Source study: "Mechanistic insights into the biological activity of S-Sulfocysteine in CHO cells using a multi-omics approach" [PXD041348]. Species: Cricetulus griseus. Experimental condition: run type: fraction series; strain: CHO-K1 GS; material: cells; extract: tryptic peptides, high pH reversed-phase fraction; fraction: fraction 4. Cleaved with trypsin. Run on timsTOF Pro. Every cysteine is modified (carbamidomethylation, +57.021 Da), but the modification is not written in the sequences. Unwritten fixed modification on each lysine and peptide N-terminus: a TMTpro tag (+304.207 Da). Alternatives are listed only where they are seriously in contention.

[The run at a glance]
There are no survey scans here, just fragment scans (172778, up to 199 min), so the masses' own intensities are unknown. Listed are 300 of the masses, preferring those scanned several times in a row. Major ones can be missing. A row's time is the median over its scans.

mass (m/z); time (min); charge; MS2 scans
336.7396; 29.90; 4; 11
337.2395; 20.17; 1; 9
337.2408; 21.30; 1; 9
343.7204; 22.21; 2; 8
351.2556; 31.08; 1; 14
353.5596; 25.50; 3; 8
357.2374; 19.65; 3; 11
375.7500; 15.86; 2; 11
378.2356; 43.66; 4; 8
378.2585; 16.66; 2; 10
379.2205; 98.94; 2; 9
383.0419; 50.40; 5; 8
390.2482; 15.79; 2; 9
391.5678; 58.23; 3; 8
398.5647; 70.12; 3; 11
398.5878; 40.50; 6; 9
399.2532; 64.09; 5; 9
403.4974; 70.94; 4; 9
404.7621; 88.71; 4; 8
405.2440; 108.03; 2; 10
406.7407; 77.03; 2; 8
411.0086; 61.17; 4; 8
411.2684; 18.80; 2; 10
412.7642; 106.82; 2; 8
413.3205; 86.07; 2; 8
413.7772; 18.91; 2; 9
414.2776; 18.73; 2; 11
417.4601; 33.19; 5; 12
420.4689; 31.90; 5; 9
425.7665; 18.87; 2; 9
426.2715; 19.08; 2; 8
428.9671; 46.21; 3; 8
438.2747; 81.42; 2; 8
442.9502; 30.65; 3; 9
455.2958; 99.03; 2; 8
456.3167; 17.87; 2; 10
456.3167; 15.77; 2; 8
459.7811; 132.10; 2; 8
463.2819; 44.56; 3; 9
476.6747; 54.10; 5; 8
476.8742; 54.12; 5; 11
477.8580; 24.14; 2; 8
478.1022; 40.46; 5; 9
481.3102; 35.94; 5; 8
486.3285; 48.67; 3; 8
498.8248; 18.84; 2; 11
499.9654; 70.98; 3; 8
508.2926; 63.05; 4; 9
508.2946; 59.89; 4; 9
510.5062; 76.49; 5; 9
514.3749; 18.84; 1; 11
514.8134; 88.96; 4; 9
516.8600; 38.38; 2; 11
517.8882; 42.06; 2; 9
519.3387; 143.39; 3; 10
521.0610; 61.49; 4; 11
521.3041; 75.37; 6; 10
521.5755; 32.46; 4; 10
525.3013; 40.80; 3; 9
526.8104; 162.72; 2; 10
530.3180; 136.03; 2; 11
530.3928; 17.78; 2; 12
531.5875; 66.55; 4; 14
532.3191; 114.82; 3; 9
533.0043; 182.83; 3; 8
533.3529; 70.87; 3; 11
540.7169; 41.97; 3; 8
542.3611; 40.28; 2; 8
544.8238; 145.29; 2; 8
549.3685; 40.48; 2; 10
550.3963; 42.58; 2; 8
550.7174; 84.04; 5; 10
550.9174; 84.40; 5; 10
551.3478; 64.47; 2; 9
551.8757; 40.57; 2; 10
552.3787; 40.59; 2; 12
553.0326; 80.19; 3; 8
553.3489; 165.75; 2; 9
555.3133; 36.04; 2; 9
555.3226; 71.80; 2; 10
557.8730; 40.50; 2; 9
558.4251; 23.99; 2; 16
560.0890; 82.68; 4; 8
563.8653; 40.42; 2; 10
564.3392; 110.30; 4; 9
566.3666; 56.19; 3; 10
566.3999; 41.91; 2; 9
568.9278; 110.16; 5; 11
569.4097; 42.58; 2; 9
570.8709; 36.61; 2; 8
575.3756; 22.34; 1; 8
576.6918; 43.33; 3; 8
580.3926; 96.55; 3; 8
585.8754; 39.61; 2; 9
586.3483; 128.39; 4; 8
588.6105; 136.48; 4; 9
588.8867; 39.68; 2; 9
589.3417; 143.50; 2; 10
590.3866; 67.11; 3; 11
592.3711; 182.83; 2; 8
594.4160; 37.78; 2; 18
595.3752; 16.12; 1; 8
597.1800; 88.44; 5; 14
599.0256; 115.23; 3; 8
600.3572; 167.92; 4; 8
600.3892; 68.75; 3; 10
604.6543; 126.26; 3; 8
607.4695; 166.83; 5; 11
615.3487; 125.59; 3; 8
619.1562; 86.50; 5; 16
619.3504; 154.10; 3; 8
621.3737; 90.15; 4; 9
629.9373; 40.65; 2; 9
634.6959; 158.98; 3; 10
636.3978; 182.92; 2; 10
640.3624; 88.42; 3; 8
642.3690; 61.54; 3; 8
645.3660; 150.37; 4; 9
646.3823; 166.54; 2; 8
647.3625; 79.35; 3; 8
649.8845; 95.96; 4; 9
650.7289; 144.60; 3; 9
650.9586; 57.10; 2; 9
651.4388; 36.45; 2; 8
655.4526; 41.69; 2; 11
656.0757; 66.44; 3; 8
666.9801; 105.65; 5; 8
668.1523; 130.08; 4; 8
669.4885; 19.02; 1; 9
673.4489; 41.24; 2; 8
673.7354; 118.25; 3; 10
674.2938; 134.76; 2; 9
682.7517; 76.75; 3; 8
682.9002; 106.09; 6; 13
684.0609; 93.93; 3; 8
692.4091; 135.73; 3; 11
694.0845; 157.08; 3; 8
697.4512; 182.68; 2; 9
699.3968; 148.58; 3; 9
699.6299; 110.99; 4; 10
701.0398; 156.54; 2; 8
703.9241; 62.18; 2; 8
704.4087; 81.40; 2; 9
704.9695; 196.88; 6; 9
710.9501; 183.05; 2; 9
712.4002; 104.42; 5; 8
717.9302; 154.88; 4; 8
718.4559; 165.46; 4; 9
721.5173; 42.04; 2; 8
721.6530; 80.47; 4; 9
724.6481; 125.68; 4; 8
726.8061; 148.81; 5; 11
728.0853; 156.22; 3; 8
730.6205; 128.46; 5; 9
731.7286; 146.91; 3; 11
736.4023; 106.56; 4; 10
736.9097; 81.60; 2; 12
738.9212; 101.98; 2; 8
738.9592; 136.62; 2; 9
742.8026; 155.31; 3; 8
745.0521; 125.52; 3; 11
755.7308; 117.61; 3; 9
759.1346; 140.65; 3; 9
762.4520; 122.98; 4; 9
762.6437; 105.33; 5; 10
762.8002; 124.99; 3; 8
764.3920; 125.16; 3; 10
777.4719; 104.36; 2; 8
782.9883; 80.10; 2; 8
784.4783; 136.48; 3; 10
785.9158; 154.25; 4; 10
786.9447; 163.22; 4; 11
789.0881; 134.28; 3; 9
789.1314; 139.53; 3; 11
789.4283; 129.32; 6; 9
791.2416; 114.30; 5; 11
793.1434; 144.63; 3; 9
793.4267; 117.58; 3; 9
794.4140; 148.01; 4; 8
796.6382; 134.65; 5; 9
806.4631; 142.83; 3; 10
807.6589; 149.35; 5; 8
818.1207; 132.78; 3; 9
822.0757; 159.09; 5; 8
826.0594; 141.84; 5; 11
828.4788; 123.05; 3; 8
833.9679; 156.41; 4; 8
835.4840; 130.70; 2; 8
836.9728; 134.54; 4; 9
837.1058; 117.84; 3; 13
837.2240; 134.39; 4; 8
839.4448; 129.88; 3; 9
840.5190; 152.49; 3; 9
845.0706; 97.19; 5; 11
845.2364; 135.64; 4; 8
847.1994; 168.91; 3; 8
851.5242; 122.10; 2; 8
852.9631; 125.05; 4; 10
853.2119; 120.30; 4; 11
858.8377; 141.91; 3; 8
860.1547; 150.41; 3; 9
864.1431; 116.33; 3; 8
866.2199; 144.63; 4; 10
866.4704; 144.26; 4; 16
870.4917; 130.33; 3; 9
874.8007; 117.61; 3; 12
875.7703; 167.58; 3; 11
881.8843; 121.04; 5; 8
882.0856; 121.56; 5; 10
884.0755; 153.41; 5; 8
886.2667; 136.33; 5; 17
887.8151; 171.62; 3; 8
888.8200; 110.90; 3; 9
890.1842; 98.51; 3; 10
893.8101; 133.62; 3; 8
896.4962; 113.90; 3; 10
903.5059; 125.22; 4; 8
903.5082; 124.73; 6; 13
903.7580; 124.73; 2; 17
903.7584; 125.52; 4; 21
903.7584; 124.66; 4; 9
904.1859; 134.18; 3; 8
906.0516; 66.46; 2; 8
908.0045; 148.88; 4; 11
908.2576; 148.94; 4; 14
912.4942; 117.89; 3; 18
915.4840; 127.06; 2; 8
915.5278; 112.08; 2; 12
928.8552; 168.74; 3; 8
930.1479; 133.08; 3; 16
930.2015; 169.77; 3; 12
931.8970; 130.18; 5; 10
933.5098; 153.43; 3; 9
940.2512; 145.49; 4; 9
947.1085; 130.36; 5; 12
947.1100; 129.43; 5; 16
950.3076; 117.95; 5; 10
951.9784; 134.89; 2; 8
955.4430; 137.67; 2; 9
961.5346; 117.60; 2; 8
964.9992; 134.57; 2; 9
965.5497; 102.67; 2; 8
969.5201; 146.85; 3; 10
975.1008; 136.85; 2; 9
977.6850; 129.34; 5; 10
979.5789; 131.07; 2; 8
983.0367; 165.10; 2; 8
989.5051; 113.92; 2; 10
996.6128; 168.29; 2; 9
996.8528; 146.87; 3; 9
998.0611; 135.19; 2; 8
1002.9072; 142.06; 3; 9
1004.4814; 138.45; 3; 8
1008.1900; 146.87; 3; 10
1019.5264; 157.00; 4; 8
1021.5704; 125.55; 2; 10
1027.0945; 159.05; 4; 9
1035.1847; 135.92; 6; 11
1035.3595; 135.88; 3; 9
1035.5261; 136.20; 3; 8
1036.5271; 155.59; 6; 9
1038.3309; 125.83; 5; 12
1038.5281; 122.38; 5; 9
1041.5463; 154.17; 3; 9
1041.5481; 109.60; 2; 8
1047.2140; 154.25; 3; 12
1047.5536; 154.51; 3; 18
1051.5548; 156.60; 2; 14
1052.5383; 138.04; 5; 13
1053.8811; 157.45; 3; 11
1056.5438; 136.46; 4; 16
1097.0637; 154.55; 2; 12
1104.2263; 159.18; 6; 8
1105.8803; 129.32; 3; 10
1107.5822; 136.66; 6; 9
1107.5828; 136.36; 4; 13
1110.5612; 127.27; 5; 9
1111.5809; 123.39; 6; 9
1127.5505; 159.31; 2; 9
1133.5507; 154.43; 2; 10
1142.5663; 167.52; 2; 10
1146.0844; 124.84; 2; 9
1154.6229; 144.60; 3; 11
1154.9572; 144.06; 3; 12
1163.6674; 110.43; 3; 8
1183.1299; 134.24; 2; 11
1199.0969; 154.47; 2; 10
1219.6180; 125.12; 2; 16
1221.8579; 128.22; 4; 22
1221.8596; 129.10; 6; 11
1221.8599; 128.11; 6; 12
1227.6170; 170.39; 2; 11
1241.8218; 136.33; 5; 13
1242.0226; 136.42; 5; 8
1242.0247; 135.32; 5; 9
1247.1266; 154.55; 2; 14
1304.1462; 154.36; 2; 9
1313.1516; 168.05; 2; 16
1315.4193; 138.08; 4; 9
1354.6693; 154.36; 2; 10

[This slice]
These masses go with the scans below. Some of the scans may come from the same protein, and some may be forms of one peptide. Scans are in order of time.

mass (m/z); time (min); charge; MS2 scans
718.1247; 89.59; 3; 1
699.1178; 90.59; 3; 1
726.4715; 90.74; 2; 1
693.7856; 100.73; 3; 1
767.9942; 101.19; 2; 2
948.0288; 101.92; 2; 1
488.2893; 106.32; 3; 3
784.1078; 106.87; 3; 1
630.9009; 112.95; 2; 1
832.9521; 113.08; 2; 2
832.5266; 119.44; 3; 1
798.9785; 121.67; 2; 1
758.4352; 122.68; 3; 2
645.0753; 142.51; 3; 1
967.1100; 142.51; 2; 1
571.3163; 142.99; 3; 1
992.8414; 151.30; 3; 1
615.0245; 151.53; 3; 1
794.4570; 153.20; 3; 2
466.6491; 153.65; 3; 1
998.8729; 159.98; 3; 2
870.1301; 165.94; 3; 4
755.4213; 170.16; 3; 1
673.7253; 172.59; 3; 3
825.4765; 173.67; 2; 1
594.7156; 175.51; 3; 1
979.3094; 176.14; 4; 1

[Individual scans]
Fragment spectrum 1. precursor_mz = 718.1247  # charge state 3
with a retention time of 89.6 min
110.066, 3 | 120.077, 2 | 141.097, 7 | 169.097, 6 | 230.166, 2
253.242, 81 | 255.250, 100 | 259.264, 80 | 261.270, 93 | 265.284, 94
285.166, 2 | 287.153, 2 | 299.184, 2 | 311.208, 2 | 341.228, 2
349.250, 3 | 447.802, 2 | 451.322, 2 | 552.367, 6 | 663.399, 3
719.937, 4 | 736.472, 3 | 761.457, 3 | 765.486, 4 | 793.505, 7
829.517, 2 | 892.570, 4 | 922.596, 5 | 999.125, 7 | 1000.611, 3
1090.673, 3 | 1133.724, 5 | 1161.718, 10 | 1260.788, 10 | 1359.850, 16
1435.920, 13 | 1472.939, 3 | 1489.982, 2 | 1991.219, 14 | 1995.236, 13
Explained peaks: {"y1 +K": 451.32, "y2 +T": 552.37, "y4 +LQ": 793.51, "y5 +V": 892.57, "y8 +AAV": 1133.72, "b4": 922.60, "b6 +PA": 1090.67, "b7 +A": 1161.72, "b8 +V": 1260.79, "b9 +V": 1359.85, "b10 +L": 1472.94, "y3-17": 663.40}
What it could be: {"GAGKPAAVVLQTK": "90%"}
Protein: Neutral alpha-glucosidase AB (Ganab, A0A8C2MU62)

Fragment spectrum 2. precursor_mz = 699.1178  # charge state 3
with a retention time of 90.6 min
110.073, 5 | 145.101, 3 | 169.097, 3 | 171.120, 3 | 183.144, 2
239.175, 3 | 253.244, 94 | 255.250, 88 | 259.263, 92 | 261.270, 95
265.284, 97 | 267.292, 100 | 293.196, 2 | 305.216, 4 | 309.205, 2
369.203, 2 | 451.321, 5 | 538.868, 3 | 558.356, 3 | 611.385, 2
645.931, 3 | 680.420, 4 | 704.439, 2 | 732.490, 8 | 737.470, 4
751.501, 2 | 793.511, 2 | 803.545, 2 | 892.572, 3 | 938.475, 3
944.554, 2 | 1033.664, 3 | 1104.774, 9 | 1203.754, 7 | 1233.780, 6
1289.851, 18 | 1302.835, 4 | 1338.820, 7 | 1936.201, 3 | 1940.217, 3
Against scan 1, this peptide measures about 57.02 Da lighter. The peaks in common include that scan's y1, y4 and y5. Moved by the same mass: that scan's b6 to 1033.66 (b5 here), b8 to 1203.75 (b7 here), b9 to 1302.84 (b8 here).
Explained peaks: {"y1 +K": 451.32, "y3 +QT": 680.42, "y4 +L": 793.51, "y5 +V": 892.57, "b5": 1033.66, "b7 +AV": 1203.75, "b8 +V": 1302.84, "y8-18(2+)": 558.36, "whole tag": 305.22}
What it could be: {"AGKPAAVVLQTK": "80%"}
Protein: Neutral alpha-glucosidase AB (Ganab, A0A8C2MU62), if the peptide is right

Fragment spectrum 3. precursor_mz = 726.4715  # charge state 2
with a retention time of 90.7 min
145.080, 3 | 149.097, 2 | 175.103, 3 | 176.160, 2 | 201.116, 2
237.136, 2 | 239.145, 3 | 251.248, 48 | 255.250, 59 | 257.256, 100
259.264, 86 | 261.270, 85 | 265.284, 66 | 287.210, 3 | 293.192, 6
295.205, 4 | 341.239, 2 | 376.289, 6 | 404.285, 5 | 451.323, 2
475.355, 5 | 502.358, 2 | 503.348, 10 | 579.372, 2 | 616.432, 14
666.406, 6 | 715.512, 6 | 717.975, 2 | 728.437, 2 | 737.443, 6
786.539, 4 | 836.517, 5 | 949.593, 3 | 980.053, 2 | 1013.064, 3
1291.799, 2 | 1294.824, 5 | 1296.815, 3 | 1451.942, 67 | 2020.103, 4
Explained peaks: {"y1 +K": 451.32, "y2 +Q": 579.37, "y3 +S": 666.41, "y4 +A": 737.44, "y5 +V": 836.52, "y6 +I": 949.59, "b1 +V": 404.29, "b2 +V": 503.35, "b3 +I": 616.43, "b4 +V": 715.51, "b5 +A": 786.54, "a1": 376.29, "a2": 475.36, "prec": 1451.94}
What it could be: {"VVIVASQK": "90%"}
Protein: E3 ubiquitin-protein ligase HUWE1 (Huwe1, A0A9J7GK51)

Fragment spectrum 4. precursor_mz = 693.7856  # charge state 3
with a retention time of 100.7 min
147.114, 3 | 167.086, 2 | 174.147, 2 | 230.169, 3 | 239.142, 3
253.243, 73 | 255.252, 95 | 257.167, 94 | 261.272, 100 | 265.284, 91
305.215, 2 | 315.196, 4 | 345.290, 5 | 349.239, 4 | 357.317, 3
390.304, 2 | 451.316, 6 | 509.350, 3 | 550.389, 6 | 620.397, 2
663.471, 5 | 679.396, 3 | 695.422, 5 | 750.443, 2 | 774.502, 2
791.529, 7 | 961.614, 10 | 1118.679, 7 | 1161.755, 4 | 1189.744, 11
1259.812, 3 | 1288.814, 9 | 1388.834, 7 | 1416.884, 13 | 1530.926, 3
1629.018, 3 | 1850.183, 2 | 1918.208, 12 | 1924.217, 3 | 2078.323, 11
Explained peaks: {"y1 +K": 451.32, "y2 +V": 550.39, "y3 +L": 663.47, "y4 +Q": 791.53, "b6": 1189.74, "b7 +V": 1288.81, "b8 +Q": 1416.88, "b10 +LV": 1629.02, "y4-17": 774.50, "a1": 390.30, "a6": 1161.76, "whole tag": 305.22}
What it could be: {"IKGPNAVQLVK": "90%"}
Protein: E3 ubiquitin-protein ligase HUWE1 (Huwe1, A0A9J7GK51)

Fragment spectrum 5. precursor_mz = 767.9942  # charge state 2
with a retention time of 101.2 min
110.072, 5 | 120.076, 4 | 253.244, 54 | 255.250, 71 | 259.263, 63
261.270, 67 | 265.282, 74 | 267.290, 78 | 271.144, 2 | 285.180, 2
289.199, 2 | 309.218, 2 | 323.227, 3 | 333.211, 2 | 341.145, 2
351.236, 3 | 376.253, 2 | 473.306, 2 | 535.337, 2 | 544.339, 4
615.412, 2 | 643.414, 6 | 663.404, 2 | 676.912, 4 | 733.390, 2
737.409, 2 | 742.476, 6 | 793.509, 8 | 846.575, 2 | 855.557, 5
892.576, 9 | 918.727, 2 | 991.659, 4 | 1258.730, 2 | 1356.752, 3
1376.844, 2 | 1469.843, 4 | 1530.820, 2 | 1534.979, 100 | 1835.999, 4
Compared with scan 1, the neutral mass is about 617.38 Da lighter. The peaks in common include scan 1's y4 and y5. Shifted by that mass: that scan's b6 to 473.31 (b2 here), b7 to 544.34 (b3 here), b8 to 643.41 (b4 here), b9 to 742.48 (b5 here), b10 to 855.56 (b6 here).
Explained peaks: {"y4": 793.51, "y5 +V": 892.58, "y6 +V": 991.66, "b2 +PA": 473.31, "b3 +A": 544.34, "b4 +V": 643.41, "b5 +V": 742.48, "b6 +L": 855.56, "y2-17": 535.34, "y3-17": 663.40, "a4": 615.41, "prec": 1534.98}
What it could be: {"PAAVVLQTK": "85%"}
Protein: Neutral alpha-glucosidase AB (Ganab, A0A8C2MU62)

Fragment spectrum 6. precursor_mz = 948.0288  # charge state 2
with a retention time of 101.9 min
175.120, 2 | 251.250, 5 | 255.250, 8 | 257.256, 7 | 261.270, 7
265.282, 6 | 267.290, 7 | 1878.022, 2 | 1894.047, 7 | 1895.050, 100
Explained peaks: {"y1 +R": 175.12, "prec": 1895.05}
What it could be: {"LGSSSLGSASSIQAAVR": "60%"}
Protein: E3 ubiquitin-protein ligase HUWE1 (Huwe1, A0A9J7GK51), if the peptide is right

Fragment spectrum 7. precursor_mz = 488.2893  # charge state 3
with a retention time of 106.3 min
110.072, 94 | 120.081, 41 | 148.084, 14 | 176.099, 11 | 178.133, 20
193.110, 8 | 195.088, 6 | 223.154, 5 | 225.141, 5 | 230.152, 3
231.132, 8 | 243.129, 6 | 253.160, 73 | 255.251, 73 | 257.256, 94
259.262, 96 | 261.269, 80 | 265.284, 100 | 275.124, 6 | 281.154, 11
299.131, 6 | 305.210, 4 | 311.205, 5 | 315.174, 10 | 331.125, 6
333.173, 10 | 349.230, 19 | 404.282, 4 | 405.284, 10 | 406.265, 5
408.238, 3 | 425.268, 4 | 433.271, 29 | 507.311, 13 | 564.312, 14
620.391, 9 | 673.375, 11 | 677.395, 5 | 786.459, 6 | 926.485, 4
Explained peaks: {"y5": 673.38, "y6 +L": 786.46, "b1 +Q": 433.27, "b2 +M": 564.31, "b3 +L": 677.40, "y3-17": 408.24, "immonium H": 110.07, "immonium F": 120.08}
What it could be: {"QMLLFTHIR": "99%"}
Protein: E3 ubiquitin-protein ligase HUWE1 (Huwe1, A0A9J7GK51)

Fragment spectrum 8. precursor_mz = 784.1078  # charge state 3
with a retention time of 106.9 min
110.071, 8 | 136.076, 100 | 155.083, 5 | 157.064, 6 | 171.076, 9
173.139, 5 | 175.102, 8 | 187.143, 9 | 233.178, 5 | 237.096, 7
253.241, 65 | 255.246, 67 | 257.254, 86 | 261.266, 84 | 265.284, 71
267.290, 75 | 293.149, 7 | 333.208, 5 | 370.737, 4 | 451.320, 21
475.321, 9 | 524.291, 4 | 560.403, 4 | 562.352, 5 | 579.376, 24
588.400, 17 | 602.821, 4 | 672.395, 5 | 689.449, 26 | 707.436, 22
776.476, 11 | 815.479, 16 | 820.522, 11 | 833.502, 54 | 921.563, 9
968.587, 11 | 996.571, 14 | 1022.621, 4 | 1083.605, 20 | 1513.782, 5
Explained peaks: {"y1 +K": 451.32, "y2 +Q": 579.38, "y3 +Q": 707.44, "y4 +L": 820.52, "y5 +T": 921.56, "y6 +T": 1022.62, "b2 +GL": 475.32, "b3 +L": 588.40, "b4 +T": 689.45, "b5 +S": 776.48, "b6 +G": 833.50, "b7 +Y": 996.57, "b8 +S": 1083.61, "y2-17": 562.35, "b6-18": 815.48, "a3": 560.40, "immonium Y": 136.08}
What it could be: {"GLLTSGYSSSATTLQQK": "99%"}
Protein: Synemin isoform X2 (Synm, A0A061IFD4)

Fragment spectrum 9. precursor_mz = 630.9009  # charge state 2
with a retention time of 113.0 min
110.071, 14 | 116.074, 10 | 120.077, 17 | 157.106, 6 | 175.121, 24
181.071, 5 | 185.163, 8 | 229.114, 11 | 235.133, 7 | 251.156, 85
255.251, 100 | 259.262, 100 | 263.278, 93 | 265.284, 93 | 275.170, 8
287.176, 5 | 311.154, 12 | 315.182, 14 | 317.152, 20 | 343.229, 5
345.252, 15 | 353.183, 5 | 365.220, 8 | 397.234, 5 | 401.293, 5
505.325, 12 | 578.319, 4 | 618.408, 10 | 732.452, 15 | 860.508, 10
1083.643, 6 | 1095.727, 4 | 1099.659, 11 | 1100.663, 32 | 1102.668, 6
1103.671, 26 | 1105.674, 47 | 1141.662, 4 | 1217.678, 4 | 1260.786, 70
Explained peaks: {"y1 +R": 175.12, "b2 +TV": 505.33, "b3 +L": 618.41, "b4 +N": 732.45, "b5 +Q": 860.51, "y1-18": 157.11, "prec": 1260.79}
What it could be: {"TVLNQILR": "90%"}
Protein: E3 ubiquitin-protein ligase HUWE1 (Huwe1, A0A9J7GK51)

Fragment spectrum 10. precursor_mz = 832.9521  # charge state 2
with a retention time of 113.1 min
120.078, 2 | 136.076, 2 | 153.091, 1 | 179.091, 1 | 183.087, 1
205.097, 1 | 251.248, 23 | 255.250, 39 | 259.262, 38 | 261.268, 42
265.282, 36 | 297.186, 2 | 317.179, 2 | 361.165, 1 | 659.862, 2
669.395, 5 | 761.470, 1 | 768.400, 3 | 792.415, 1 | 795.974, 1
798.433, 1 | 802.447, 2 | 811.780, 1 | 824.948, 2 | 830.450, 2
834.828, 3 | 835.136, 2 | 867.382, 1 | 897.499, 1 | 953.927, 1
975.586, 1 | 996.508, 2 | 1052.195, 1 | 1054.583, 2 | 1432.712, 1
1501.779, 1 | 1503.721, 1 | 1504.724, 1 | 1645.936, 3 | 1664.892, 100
Explained peaks: {"y3 +SMK": 669.40, "y4 +E": 798.43, "y5 +V": 897.50, "b4": 768.40, "b6 +VE": 996.51, "prec": 1664.89, "immonium F": 120.08}
What it could be: {"MQGFVESMK": "90%"}
Protein: Thrombospondin-3 (Thbs3, G3HC49)

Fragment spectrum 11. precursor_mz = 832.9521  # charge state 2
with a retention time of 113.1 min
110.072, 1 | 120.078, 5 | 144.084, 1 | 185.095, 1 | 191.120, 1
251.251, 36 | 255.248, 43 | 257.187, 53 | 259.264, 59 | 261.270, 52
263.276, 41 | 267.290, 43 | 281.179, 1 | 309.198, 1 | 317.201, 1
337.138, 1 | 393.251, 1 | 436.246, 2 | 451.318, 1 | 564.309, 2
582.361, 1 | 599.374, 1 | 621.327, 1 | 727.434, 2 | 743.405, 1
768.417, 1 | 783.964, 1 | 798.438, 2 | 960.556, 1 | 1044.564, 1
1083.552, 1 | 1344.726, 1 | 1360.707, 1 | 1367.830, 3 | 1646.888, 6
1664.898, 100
Explained peaks: {"y1 +K": 451.32, "y2 +M": 582.36, "y4 +ES": 798.44, "y6 +FV": 1044.56, "b2 +MQ": 564.31, "b3 +G": 621.33, "b4 +F": 768.42, "b7 +VES": 1083.55, "prec": 1664.90, "immonium F": 120.08}
What it could be: {"MQGFVESMK": "90%"}
Protein: Thrombospondin-3 (Thbs3, G3HC49)

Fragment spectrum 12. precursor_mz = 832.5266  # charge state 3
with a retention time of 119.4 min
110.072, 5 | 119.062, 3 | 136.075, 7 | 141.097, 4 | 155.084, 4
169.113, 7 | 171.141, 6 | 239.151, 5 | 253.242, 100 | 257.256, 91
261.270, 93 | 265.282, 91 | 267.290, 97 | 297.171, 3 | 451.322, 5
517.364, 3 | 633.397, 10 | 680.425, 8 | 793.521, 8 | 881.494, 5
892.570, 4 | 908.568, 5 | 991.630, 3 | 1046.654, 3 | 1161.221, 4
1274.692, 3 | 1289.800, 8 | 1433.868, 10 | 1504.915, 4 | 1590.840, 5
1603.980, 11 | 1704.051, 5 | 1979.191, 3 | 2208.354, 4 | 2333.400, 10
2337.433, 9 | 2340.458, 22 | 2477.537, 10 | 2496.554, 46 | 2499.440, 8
Against scan 1, this peptide measures about 343.21 Da heavier. The peaks in common include scan 1's y1, y4 and y5. Moved by the same mass: that scan's b6 to 1433.87 (b9 here), b7 to 1504.92 (b10 here), b8 to 1603.98 (b11 here).
Explained peaks: {"y1 +K": 451.32, "y3 +QT": 680.43, "y4 +L": 793.52, "y5 +V": 892.57, "y6 +V": 991.63, "y14": 1979.19, "y15(2+) +I": 1046.65, "b2 +VI": 517.36, "b7(2+)": 633.40, "b9 +PA": 1433.87, "b10 +A": 1504.92, "b11 +V": 1603.98, "b13(2+) +VL": 908.57}
What it could be: {"VIMGAGKPAAVVLQTK": "90%"}
Protein: Neutral alpha-glucosidase AB (Ganab, A0A8C2MU62)

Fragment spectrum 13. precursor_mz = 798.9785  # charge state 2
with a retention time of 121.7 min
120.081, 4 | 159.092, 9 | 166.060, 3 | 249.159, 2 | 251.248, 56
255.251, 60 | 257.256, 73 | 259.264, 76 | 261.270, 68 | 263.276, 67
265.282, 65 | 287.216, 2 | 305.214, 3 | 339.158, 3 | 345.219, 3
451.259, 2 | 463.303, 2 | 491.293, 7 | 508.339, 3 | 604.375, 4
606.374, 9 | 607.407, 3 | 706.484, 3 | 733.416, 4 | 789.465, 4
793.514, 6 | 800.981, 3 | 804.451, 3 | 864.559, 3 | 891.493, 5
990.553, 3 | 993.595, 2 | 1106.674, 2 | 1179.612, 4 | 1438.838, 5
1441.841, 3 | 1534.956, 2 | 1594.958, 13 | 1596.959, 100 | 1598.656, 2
Explained peaks: {"y2 +GK": 508.34, "y3 +V": 607.41, "y4 +V": 706.48, "y5 +S": 793.51, "y6 +A": 864.56, "y7 +E": 993.60, "y8 +L": 1106.67, "b1 +W": 491.29, "b2 +L": 604.38, "b3 +E": 733.42, "b4 +A": 804.45, "b5 +S": 891.49, "b6 +V": 990.55, "a1": 463.30, "prec": 1596.96, "immonium W": 159.09, "whole tag": 305.21}
What it could be: {"WLEASVVGK": "90%"}
Protein: Thrombospondin-3 (Thbs3, G3HC49)

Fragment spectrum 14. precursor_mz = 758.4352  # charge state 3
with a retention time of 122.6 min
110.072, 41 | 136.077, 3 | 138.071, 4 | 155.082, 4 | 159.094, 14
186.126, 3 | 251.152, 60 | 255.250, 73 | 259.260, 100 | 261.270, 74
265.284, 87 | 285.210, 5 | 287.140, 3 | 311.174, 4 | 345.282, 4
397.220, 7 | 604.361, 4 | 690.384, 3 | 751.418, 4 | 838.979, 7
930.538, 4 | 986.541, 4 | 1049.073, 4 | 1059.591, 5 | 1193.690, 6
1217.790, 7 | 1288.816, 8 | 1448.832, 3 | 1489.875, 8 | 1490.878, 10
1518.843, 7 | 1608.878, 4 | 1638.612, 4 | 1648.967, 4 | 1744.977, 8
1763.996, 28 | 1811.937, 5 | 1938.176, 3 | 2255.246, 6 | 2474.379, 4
Explained peaks: {"y3 +HLQ": 397.22, "b6": 1217.79, "b7 +A": 1288.82, "b9 +SD": 1490.88, "b10(2+) +W": 838.98, "b11 +S": 1764.00, "b12-17(2+)": 930.54, "immonium H": 110.07, "immonium W": 159.09}
What it could be: {"KPGINVASDWSIHLQ": "90%"}
Protein: Neutral alpha-glucosidase AB (Ganab, A0A8C2MU62)

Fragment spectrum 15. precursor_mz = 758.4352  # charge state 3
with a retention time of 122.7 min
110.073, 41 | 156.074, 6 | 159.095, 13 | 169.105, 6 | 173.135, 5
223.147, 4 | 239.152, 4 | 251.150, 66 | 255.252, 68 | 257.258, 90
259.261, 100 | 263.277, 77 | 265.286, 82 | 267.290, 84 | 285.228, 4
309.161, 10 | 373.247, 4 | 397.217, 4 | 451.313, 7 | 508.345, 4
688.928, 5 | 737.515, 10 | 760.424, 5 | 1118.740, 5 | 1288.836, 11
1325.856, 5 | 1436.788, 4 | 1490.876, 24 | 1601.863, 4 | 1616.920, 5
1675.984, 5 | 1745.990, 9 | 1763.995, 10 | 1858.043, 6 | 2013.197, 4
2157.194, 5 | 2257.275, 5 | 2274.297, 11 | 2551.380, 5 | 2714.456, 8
The same precursor as scan 14 and at about the same time. Shared peaks include that scan's b7, b9, b11 and y3.
Explained peaks: {"y3 +HLQ": 397.22, "b1 +K": 737.52, "b5": 1118.74, "b7 +VA": 1288.84, "b9 +SD": 1490.88, "b11 +WS": 1764.00, "b11-18": 1745.99, "immonium H": 110.07}
What it could be: {"KPGINVASDWSIHLQ": "90%"}
Protein: Neutral alpha-glucosidase AB (Ganab, A0A8C2MU62)

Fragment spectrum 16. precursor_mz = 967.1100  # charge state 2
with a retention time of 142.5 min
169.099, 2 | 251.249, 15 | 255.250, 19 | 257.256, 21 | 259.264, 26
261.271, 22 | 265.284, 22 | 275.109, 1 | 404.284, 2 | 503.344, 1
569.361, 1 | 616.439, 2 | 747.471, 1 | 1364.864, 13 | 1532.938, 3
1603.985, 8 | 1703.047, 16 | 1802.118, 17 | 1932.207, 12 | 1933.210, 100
Explained peaks: {"y6": 569.36, "b1 +V": 404.28, "b2 +V": 503.34, "b3 +I": 616.44, "b4 +M": 747.47, "b8": 1364.86, "b10 +PA": 1532.94, "b11 +A": 1603.99, "b12 +V": 1703.05, "b13 +V": 1802.12, "prec": 1933.21}
What it could be: {"VVIMGAGKPAAVVL": "99%"}
Protein: Neutral alpha-glucosidase AB (Ganab, A0A8C2MU62)

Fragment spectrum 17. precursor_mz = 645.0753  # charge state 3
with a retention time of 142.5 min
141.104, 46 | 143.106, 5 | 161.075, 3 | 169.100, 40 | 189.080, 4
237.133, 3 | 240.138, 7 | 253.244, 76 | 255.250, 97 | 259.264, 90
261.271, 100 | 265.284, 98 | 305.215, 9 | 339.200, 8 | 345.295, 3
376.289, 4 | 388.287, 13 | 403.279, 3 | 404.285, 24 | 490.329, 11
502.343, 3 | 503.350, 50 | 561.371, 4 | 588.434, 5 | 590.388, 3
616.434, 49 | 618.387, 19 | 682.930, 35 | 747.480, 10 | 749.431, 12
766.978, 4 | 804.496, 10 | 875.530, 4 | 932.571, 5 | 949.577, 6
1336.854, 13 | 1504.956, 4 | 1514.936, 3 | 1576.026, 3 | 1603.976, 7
Same neutral mass as scan 16, at another charge and at about the same time. Recurring here: scan 16's b1, b2, b3, b4 and b11.
Explained peaks: {"b1 +V": 404.29, "b2 +V": 503.35, "b3 +I": 616.43, "b4 +M": 747.48, "b5 +G": 804.50, "b6 +A": 875.53, "b7 +G": 932.57, "b8(2+) +K": 682.93, "b10(2+) +PA": 766.98, "b11 +A": 1603.98, "b10-18": 1514.94, "a1": 376.29, "a3": 588.43, "PAAV internal": 339.20, "AGK internal": 561.37, "GAGK internal": 618.39, "whole tag": 305.22}
What it could be: {"VVIMGAGKPAAVVL": "99%"}
Protein: Neutral alpha-glucosidase AB (Ganab, A0A8C2MU62)

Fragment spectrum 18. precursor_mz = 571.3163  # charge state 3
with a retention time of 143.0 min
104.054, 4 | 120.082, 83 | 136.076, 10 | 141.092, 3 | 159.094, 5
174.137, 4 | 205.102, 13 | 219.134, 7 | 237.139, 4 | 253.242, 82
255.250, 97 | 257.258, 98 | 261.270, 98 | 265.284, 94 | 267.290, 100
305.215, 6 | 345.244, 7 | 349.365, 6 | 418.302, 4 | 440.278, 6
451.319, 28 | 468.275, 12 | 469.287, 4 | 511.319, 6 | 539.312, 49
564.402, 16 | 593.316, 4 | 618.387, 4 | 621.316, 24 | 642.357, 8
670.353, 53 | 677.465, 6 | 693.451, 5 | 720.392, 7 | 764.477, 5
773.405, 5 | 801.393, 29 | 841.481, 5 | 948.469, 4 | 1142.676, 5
Explained peaks: {"y1 +K": 451.32, "y2 +L": 564.40, "y3 +E": 693.45, "y4 +A": 764.48, "b1 +Y": 468.28, "b2 +A": 539.31, "b3 +M": 670.35, "b4 +M": 801.39, "b5 +F": 948.47, "a1": 440.28, "a2": 511.32, "a3": 642.36, "immonium M": 104.05, "immonium F": 120.08, "immonium Y": 136.08, "whole tag": 305.22}
What it could be: {"YAMMFAELK": "99%"}
Protein: E3 ubiquitin-protein ligase HUWE1 (Huwe1, A0A9J7GK51)

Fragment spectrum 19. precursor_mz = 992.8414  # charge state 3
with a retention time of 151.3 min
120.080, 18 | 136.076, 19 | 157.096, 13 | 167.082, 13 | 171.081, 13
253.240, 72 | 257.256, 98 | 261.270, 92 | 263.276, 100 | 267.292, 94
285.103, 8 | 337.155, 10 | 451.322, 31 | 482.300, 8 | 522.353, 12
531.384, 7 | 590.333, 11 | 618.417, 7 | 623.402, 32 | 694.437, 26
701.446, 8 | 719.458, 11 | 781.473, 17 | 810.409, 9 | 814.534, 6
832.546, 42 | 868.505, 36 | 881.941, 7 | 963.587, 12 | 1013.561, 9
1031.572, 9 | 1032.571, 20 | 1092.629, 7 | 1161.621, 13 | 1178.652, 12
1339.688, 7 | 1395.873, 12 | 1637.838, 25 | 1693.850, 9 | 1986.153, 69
Explained peaks: {"y1 +K": 451.32, "y2 +A": 522.35, "y3 +T": 623.40, "y4 +A": 694.44, "y5 +S": 781.47, "y6 +S": 868.51, "y7 +Y": 1031.57, "y8 +F": 1178.65, "y13": 1637.84, "b2 +II": 531.38, "b3 +S": 618.42, "b4 +T": 719.46, "b5 +I": 832.55, "b6 +M": 963.59, "b7 +E": 1092.63, "b9 +SC": 1339.69, "y7-18": 1013.56, "y8-17": 1161.62, "y13-18(2+)": 810.41, "b4-18": 701.45, "b5-18": 814.53, "b13-18": 1693.85, "immonium F": 120.08, "immonium Y": 136.08}
What it could be: {"IISTIMESCPSTSSFYSSATAK": "99%"}
Protein: E3 ubiquitin-protein ligase HUWE1 (Huwe1, A0A9J7GK51)

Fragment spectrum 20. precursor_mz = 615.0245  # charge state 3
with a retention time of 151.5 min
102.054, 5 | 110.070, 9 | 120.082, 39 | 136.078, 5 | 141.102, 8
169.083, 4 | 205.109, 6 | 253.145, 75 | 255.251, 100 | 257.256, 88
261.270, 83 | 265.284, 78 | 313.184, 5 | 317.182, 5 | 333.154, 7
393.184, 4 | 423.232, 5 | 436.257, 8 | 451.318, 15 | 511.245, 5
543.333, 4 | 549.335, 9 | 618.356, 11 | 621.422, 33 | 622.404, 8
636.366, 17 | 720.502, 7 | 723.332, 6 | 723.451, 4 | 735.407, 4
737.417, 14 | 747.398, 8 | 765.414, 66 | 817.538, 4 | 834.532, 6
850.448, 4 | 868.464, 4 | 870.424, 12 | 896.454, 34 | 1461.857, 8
Explained peaks: {"y1 +K": 451.32, "y3 +GL": 621.42, "y4 +V": 720.50, "y5 +N": 834.53, "b1 +M": 436.26, "b2 +L": 549.34, "b3 +S": 636.37, "b4 +E": 765.41, "b5 +M": 896.45, "b3-18": 618.36, "b4-18": 747.40, "a4": 737.42, "immonium E": 102.05}
What it could be: {"MLSEMINVGLK": "99%"}
Protein: Synemin isoform X2 (Synm, A0A061IFD4)

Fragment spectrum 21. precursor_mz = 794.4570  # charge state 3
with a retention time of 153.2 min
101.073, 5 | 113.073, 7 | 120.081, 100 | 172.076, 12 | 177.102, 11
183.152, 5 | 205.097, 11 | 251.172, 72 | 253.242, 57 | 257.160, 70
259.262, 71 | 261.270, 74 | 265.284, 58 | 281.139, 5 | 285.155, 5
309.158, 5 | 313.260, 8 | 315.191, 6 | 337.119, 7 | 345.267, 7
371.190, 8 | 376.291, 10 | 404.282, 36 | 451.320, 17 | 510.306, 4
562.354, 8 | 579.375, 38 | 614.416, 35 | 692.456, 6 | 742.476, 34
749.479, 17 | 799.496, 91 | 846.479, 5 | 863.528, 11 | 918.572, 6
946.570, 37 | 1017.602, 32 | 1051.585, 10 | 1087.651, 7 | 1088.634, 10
Explained peaks: {"y1 +K": 451.32, "y2 +Q": 579.38, "y3 +I": 692.46, "y4 +G": 749.48, "y5 +N": 863.53, "y7 +GM": 1051.59, "b1 +V": 404.28, "b3 +PL": 614.42, "b4 +Q": 742.48, "b5 +G": 799.50, "b6 +F": 946.57, "b7 +A": 1017.60, "b8 +A": 1088.63, "y2-17": 562.35, "a1": 376.29, "a6": 918.57, "GF-28 internal": 177.10, "GF internal": 205.10, "NGI internal": 285.16, "ALEG internal": 371.19, "immonium F": 120.08}
What it could be: {"VPLQGFAALEGMNGIQK": "99%"}
Protein: E3 ubiquitin-protein ligase HUWE1 (Huwe1, A0A9J7GK51)

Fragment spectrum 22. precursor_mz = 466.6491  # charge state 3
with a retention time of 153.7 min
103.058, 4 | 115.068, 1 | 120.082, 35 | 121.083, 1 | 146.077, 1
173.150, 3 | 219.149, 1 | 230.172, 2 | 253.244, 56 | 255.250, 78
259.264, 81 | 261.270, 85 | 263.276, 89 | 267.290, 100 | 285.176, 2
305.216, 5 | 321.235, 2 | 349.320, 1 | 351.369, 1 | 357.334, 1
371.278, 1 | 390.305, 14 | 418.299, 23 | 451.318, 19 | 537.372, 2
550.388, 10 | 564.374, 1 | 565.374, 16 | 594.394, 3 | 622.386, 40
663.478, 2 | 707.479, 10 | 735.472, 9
Explained peaks: {"y1 +K": 451.32, "y2 +V": 550.39, "y3 +L": 663.48, "b1 +L": 418.30, "b2 +F": 565.37, "b3 +G": 622.39, "b4 +L": 735.47, "a1": 390.31, "a2": 537.37, "a3": 594.39, "a4": 707.48, "immonium F": 120.08, "whole tag": 305.22}
What it could be: {"LFGLLVK": "99%"}
Protein: E3 ubiquitin-protein ligase HUWE1 (Huwe1, A0A9J7GK51)

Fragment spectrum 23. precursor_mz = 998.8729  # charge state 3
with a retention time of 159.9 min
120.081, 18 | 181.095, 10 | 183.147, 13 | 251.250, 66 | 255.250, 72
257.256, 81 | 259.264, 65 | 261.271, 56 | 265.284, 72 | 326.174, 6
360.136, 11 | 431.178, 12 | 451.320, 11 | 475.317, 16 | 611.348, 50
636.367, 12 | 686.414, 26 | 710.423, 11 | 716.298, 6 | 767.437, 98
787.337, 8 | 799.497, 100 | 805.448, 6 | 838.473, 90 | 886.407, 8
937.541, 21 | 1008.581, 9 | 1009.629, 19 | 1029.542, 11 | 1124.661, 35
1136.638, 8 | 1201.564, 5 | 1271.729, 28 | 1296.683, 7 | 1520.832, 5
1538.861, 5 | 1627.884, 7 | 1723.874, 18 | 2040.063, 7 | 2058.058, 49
Explained peaks: {"y1 +K": 451.32, "y2 +C": 611.35, "y3 +V": 710.42, "y4 +G": 767.44, "y5 +A": 838.47, "y6 +V": 937.54, "y7 +A": 1008.58, "y8 +Q": 1136.64, "y14": 1723.87, "b2 +GL": 475.32, "b4 +PN": 686.41, "b5 +L": 799.50, "b7 +PI": 1009.63, "b8 +D": 1124.66, "b9 +F": 1271.73, "b13": 1627.88, "b17": 2058.06, "b12-18": 1538.86, "b17-18": 2040.06, "immonium F": 120.08}
What it could be: {"GLPNLPIDFPTSAACQAVAGVCK": "99%"}
Protein: E3 ubiquitin-protein ligase HUWE1 (Huwe1, A0A9J7GK51)

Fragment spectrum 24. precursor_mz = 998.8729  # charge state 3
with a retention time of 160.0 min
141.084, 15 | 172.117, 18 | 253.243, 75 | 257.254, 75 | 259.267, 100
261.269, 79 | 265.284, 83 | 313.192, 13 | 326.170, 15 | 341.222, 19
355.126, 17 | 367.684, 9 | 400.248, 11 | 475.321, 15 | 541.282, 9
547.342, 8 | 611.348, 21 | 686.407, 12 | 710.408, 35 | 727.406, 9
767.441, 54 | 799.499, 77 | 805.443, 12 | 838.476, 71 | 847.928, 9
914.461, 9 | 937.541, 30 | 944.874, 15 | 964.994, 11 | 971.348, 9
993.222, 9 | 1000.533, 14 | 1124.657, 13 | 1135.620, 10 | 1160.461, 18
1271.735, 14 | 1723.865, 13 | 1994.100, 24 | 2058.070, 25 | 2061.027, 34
The same precursor as scan 23 and at about the same time. Shared peaks include that scan's b9, b17, y2, y3, y4, y5, y6 and y14.
Explained peaks: {"y2 +CK": 611.35, "y3 +V": 710.41, "y4 +G": 767.44, "y5 +A": 838.48, "y6 +V": 937.54, "y14": 1723.87, "b2 +GL": 475.32, "b4 +PN": 686.41, "b5 +L": 799.50, "b8 +PID": 1124.66, "b9 +F": 1271.74, "b17": 2058.07, "PID internal": 326.17}
What it could be: {"GLPNLPIDFPTSAACQAVAGVCK": "90%"}
Protein: E3 ubiquitin-protein ligase HUWE1 (Huwe1, A0A9J7GK51)

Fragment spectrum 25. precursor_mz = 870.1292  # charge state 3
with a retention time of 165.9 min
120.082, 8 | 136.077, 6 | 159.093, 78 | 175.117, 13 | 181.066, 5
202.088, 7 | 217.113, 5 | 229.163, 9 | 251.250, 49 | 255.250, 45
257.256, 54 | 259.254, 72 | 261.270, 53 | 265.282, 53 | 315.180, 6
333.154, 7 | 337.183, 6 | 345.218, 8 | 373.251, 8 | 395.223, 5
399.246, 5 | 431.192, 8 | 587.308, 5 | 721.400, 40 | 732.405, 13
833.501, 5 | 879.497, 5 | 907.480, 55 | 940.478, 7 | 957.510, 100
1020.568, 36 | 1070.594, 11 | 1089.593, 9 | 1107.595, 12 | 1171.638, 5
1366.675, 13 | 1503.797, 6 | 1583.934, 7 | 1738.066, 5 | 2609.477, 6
Explained peaks: {"y1 +R": 175.12, "y7": 732.41, "y9 +PQ": 957.51, "y10 +L": 1070.59, "y11 +T": 1171.64, "b4": 721.40, "b5 +W": 907.48, "b6 +I": 1020.57, "b7 +S": 1107.60, "b9 +QM": 1366.68, "y9-17": 940.48, "b7-18": 1089.59, "immonium W": 159.09}
What it could be: {"TVSEWISQMATLPQASNLATR": "99%"}
Protein: E3 ubiquitin-protein ligase HUWE1 (Huwe1, A0A9J7GK51)

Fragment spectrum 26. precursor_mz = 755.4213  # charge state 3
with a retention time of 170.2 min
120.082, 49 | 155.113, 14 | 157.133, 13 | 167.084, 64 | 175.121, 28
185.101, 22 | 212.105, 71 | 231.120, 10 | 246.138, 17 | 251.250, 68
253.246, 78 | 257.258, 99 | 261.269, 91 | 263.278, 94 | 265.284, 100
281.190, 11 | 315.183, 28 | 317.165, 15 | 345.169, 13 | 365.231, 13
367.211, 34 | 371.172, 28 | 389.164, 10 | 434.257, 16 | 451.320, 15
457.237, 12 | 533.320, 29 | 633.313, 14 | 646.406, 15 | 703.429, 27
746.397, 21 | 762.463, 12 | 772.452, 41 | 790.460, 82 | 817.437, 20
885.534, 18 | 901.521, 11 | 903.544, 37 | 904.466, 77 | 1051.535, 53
Explained peaks: {"y1 +R": 175.12, "y5": 633.31, "y5(2+)": 317.17, "y6 +L": 746.40, "y7 +A": 817.44, "y8 +S": 904.47, "y9 +F": 1051.54, "b1 +E": 434.26, "b2 +V": 533.32, "b3 +L": 646.41, "b4 +G": 703.43, "b5 +S": 790.46, "b6 +L": 903.54, "b5-18": 772.45, "b6-18": 885.53, "a5": 762.46, "immonium F": 120.08}
What it could be: {"EVLGSLPNVFSALCLNAR": "99%"}
Protein: E3 ubiquitin-protein ligase HUWE1 (Huwe1, A0A9J7GK51)

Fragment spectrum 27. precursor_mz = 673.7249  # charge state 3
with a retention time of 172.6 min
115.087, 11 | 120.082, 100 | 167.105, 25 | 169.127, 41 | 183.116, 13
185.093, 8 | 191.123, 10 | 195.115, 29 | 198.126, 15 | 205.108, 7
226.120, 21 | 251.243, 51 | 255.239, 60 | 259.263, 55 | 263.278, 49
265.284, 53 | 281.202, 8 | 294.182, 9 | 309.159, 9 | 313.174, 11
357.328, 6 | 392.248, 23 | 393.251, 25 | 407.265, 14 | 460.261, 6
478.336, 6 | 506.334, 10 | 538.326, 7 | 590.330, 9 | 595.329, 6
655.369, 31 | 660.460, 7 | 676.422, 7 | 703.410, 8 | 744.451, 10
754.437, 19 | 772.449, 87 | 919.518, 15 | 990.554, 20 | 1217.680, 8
Explained peaks: nothing assigned
What it could be: not identified

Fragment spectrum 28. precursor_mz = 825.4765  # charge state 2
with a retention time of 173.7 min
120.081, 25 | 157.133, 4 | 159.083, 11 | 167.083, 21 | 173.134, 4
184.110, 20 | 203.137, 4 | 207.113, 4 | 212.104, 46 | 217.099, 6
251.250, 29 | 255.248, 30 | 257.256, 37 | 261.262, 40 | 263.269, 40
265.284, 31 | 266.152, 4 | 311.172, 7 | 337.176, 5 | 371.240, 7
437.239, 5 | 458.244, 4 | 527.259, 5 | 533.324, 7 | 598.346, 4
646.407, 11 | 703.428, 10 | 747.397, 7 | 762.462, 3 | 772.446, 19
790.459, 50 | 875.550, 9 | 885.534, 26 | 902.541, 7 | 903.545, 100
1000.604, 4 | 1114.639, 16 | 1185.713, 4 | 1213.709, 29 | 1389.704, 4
Compared with scan 26, the neutral mass is about 614.30 Da lighter. The peaks in common include that scan's b2, b3, b4, b5 and b6. Moved by the same mass: that scan's y7 to 203.14 (y2 here), y9 to 437.24 (y4 here).
Explained peaks: {"y2 +AL": 203.14, "y4 +FS": 437.24, "y7 +PNV": 747.40, "b2 +EV": 533.32, "b3 +L": 646.41, "b4 +G": 703.43, "b5 +S": 790.46, "b6 +L": 903.55, "b7 +P": 1000.60, "b8 +N": 1114.64, "b9 +V": 1213.71, "b5-18": 772.45, "b6-18": 885.53, "a5": 762.46, "a6": 875.55, "a9": 1185.71, "PN internal": 212.10, "PNV internal": 311.17, "immonium F": 120.08}
What it could be: {"EVLGSLPNVFSAL": "99%"}
Protein: E3 ubiquitin-protein ligase HUWE1 (Huwe1, A0A9J7GK51)

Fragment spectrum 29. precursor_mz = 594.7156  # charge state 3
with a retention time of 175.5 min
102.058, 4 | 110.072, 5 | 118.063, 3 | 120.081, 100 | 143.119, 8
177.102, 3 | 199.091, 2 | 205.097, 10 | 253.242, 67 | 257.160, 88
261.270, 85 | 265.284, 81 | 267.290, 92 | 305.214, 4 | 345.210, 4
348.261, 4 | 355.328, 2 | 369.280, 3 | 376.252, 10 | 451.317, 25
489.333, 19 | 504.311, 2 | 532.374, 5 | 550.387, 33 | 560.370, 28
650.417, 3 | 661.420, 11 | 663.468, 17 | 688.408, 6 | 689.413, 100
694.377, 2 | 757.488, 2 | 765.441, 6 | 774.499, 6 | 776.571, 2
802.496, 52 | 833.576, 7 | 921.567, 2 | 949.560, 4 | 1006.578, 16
Compared with scan 22, the neutral mass is about 384.20 Da heavier. The peaks in common include that scan's y1, y2 and y3. Moved by the same mass: that scan's b1 to 802.50 (b5 here), b2 to 949.56 (b6 here), b3 to 1006.58 (b7 here).
Explained peaks: {"y1 +K": 451.32, "y2 +V": 550.39, "y3 +L": 663.47, "y5 +GL": 833.58, "b1 +A": 376.25, "b2 +L": 489.33, "b3 +A": 560.37, "b4 +E": 689.41, "b5 +L": 802.50, "b6 +F": 949.56, "b7 +G": 1006.58, "a3": 532.37, "a4": 661.42, "a5": 774.50, "a6": 921.57, "FG-28 internal": 177.10, "FG internal": 205.10, "immonium F": 120.08, "whole tag": 305.21}
What it could be: {"ALAELFGLLVK": "99%"}
Protein: E3 ubiquitin-protein ligase HUWE1 (Huwe1, A0A9J7GK51)

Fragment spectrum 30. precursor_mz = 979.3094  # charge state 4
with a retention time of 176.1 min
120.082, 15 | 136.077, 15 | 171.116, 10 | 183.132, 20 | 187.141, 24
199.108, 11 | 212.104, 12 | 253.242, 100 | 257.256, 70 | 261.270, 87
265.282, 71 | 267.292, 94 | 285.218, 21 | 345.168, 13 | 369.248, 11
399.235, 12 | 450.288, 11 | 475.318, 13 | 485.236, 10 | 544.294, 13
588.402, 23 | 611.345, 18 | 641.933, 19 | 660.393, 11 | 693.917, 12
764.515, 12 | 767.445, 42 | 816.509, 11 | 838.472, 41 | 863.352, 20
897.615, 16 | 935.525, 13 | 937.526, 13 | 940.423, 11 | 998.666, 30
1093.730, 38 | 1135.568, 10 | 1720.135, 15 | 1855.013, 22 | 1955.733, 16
Against scan 23, this peptide measures about 919.61 Da heavier. Shared peaks include scan 23's b2, y2, y4 and y5.
Explained peaks: {"y2 +CK": 611.35, "y4 +GV": 767.45, "y5 +A": 838.47, "b2 +GL": 475.32, "b3 +L": 588.40, "b6 +PLV": 897.62, "b7 +T": 998.67, "b8-18": 1093.73, "immonium F": 120.08}
What it could be: {"GLLPLVTILGLPNLPIDFPTSAACQAVAGVCK": "60%"}
Protein: E3 ubiquitin-protein ligase HUWE1 (Huwe1, A0A9J7GK51), if the peptide is right

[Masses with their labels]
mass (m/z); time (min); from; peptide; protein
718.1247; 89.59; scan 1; GAGKPAAVVLQTK; Ganab
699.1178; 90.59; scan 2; AGKPAAVVLQTK (uncertain); Ganab, if the peptide is right
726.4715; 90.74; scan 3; VVIVASQK; Huwe1
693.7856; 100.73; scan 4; IKGPNAVQLVK; Huwe1
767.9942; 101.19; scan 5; PAAVVLQTK; Ganab
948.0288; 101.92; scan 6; LGSSSLGSASSIQAAVR (uncertain); Huwe1, if the peptide is right
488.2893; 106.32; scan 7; QMLLFTHIR; Huwe1
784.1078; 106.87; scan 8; GLLTSGYSSSATTLQQK; Synm
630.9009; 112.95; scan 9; TVLNQILR; Huwe1
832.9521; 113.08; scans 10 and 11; MQGFVESMK; Thbs3
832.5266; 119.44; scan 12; VIMGAGKPAAVVLQTK; Ganab
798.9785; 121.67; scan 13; WLEASVVGK; Thbs3
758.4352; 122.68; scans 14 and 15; KPGINVASDWSIHLQ; Ganab
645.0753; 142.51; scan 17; VVIMGAGKPAAVVL; Ganab
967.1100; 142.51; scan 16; VVIMGAGKPAAVVL; Ganab
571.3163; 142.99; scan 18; YAMMFAELK; Huwe1
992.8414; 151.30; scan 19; IISTIMESCPSTSSFYSSATAK; Huwe1
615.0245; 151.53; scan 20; MLSEMINVGLK; Synm
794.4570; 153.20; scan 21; VPLQGFAALEGMNGIQK; Huwe1
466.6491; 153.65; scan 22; LFGLLVK; Huwe1
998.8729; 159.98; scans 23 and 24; GLPNLPIDFPTSAACQAVAGVCK; Huwe1
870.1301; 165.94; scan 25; TVSEWISQMATLPQASNLATR; Huwe1
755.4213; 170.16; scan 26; EVLGSLPNVFSALCLNAR; Huwe1
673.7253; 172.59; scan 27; unassigned; -
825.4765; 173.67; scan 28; EVLGSLPNVFSAL; Huwe1
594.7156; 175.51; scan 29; ALAELFGLLVK; Huwe1
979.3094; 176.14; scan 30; GLLPLVTILGLPNLPIDFPTSAACQAVAGVCK (uncertain); Huwe1, if the peptide is right

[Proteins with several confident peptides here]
- Scans 1, 5, 12, 14, 15, 16 and 17: 5 peptides of Neutral alpha-glucosidase AB (Ganab, A0A8C2MU62). These scans cover residues 914-930 and 952-966 of its 966 residues. Scan 2 may belong here too.
- Scans 3, 4, 7, 9, 18, 19, 21, 22, 23, 24, 25, 26, 28 and 29: 13 peptides of E3 ubiquitin-protein ligase HUWE1 (Huwe1, A0A9J7GK51). These scans cover residues 254-262, 669-686, 877-899, 1130-1140, 1577-1597, 1859-1867, 1984-1994, 2251-2272, 3764-3771, 4037-4044 and 4379-4395 of its 4447 residues. Scans 6 and 30 may belong here too.
- Scans 8 and 20: 2 peptides of Synemin isoform X2 (Synm, A0A061IFD4). These scans cover residues 397-413 and 726-736 of its 1545 residues.
- Scans 10, 11 and 13: 2 peptides of Thrombospondin-3 (Thbs3, G3HC49). These scans cover residues 84-92 and 180-188 of its 956 residues.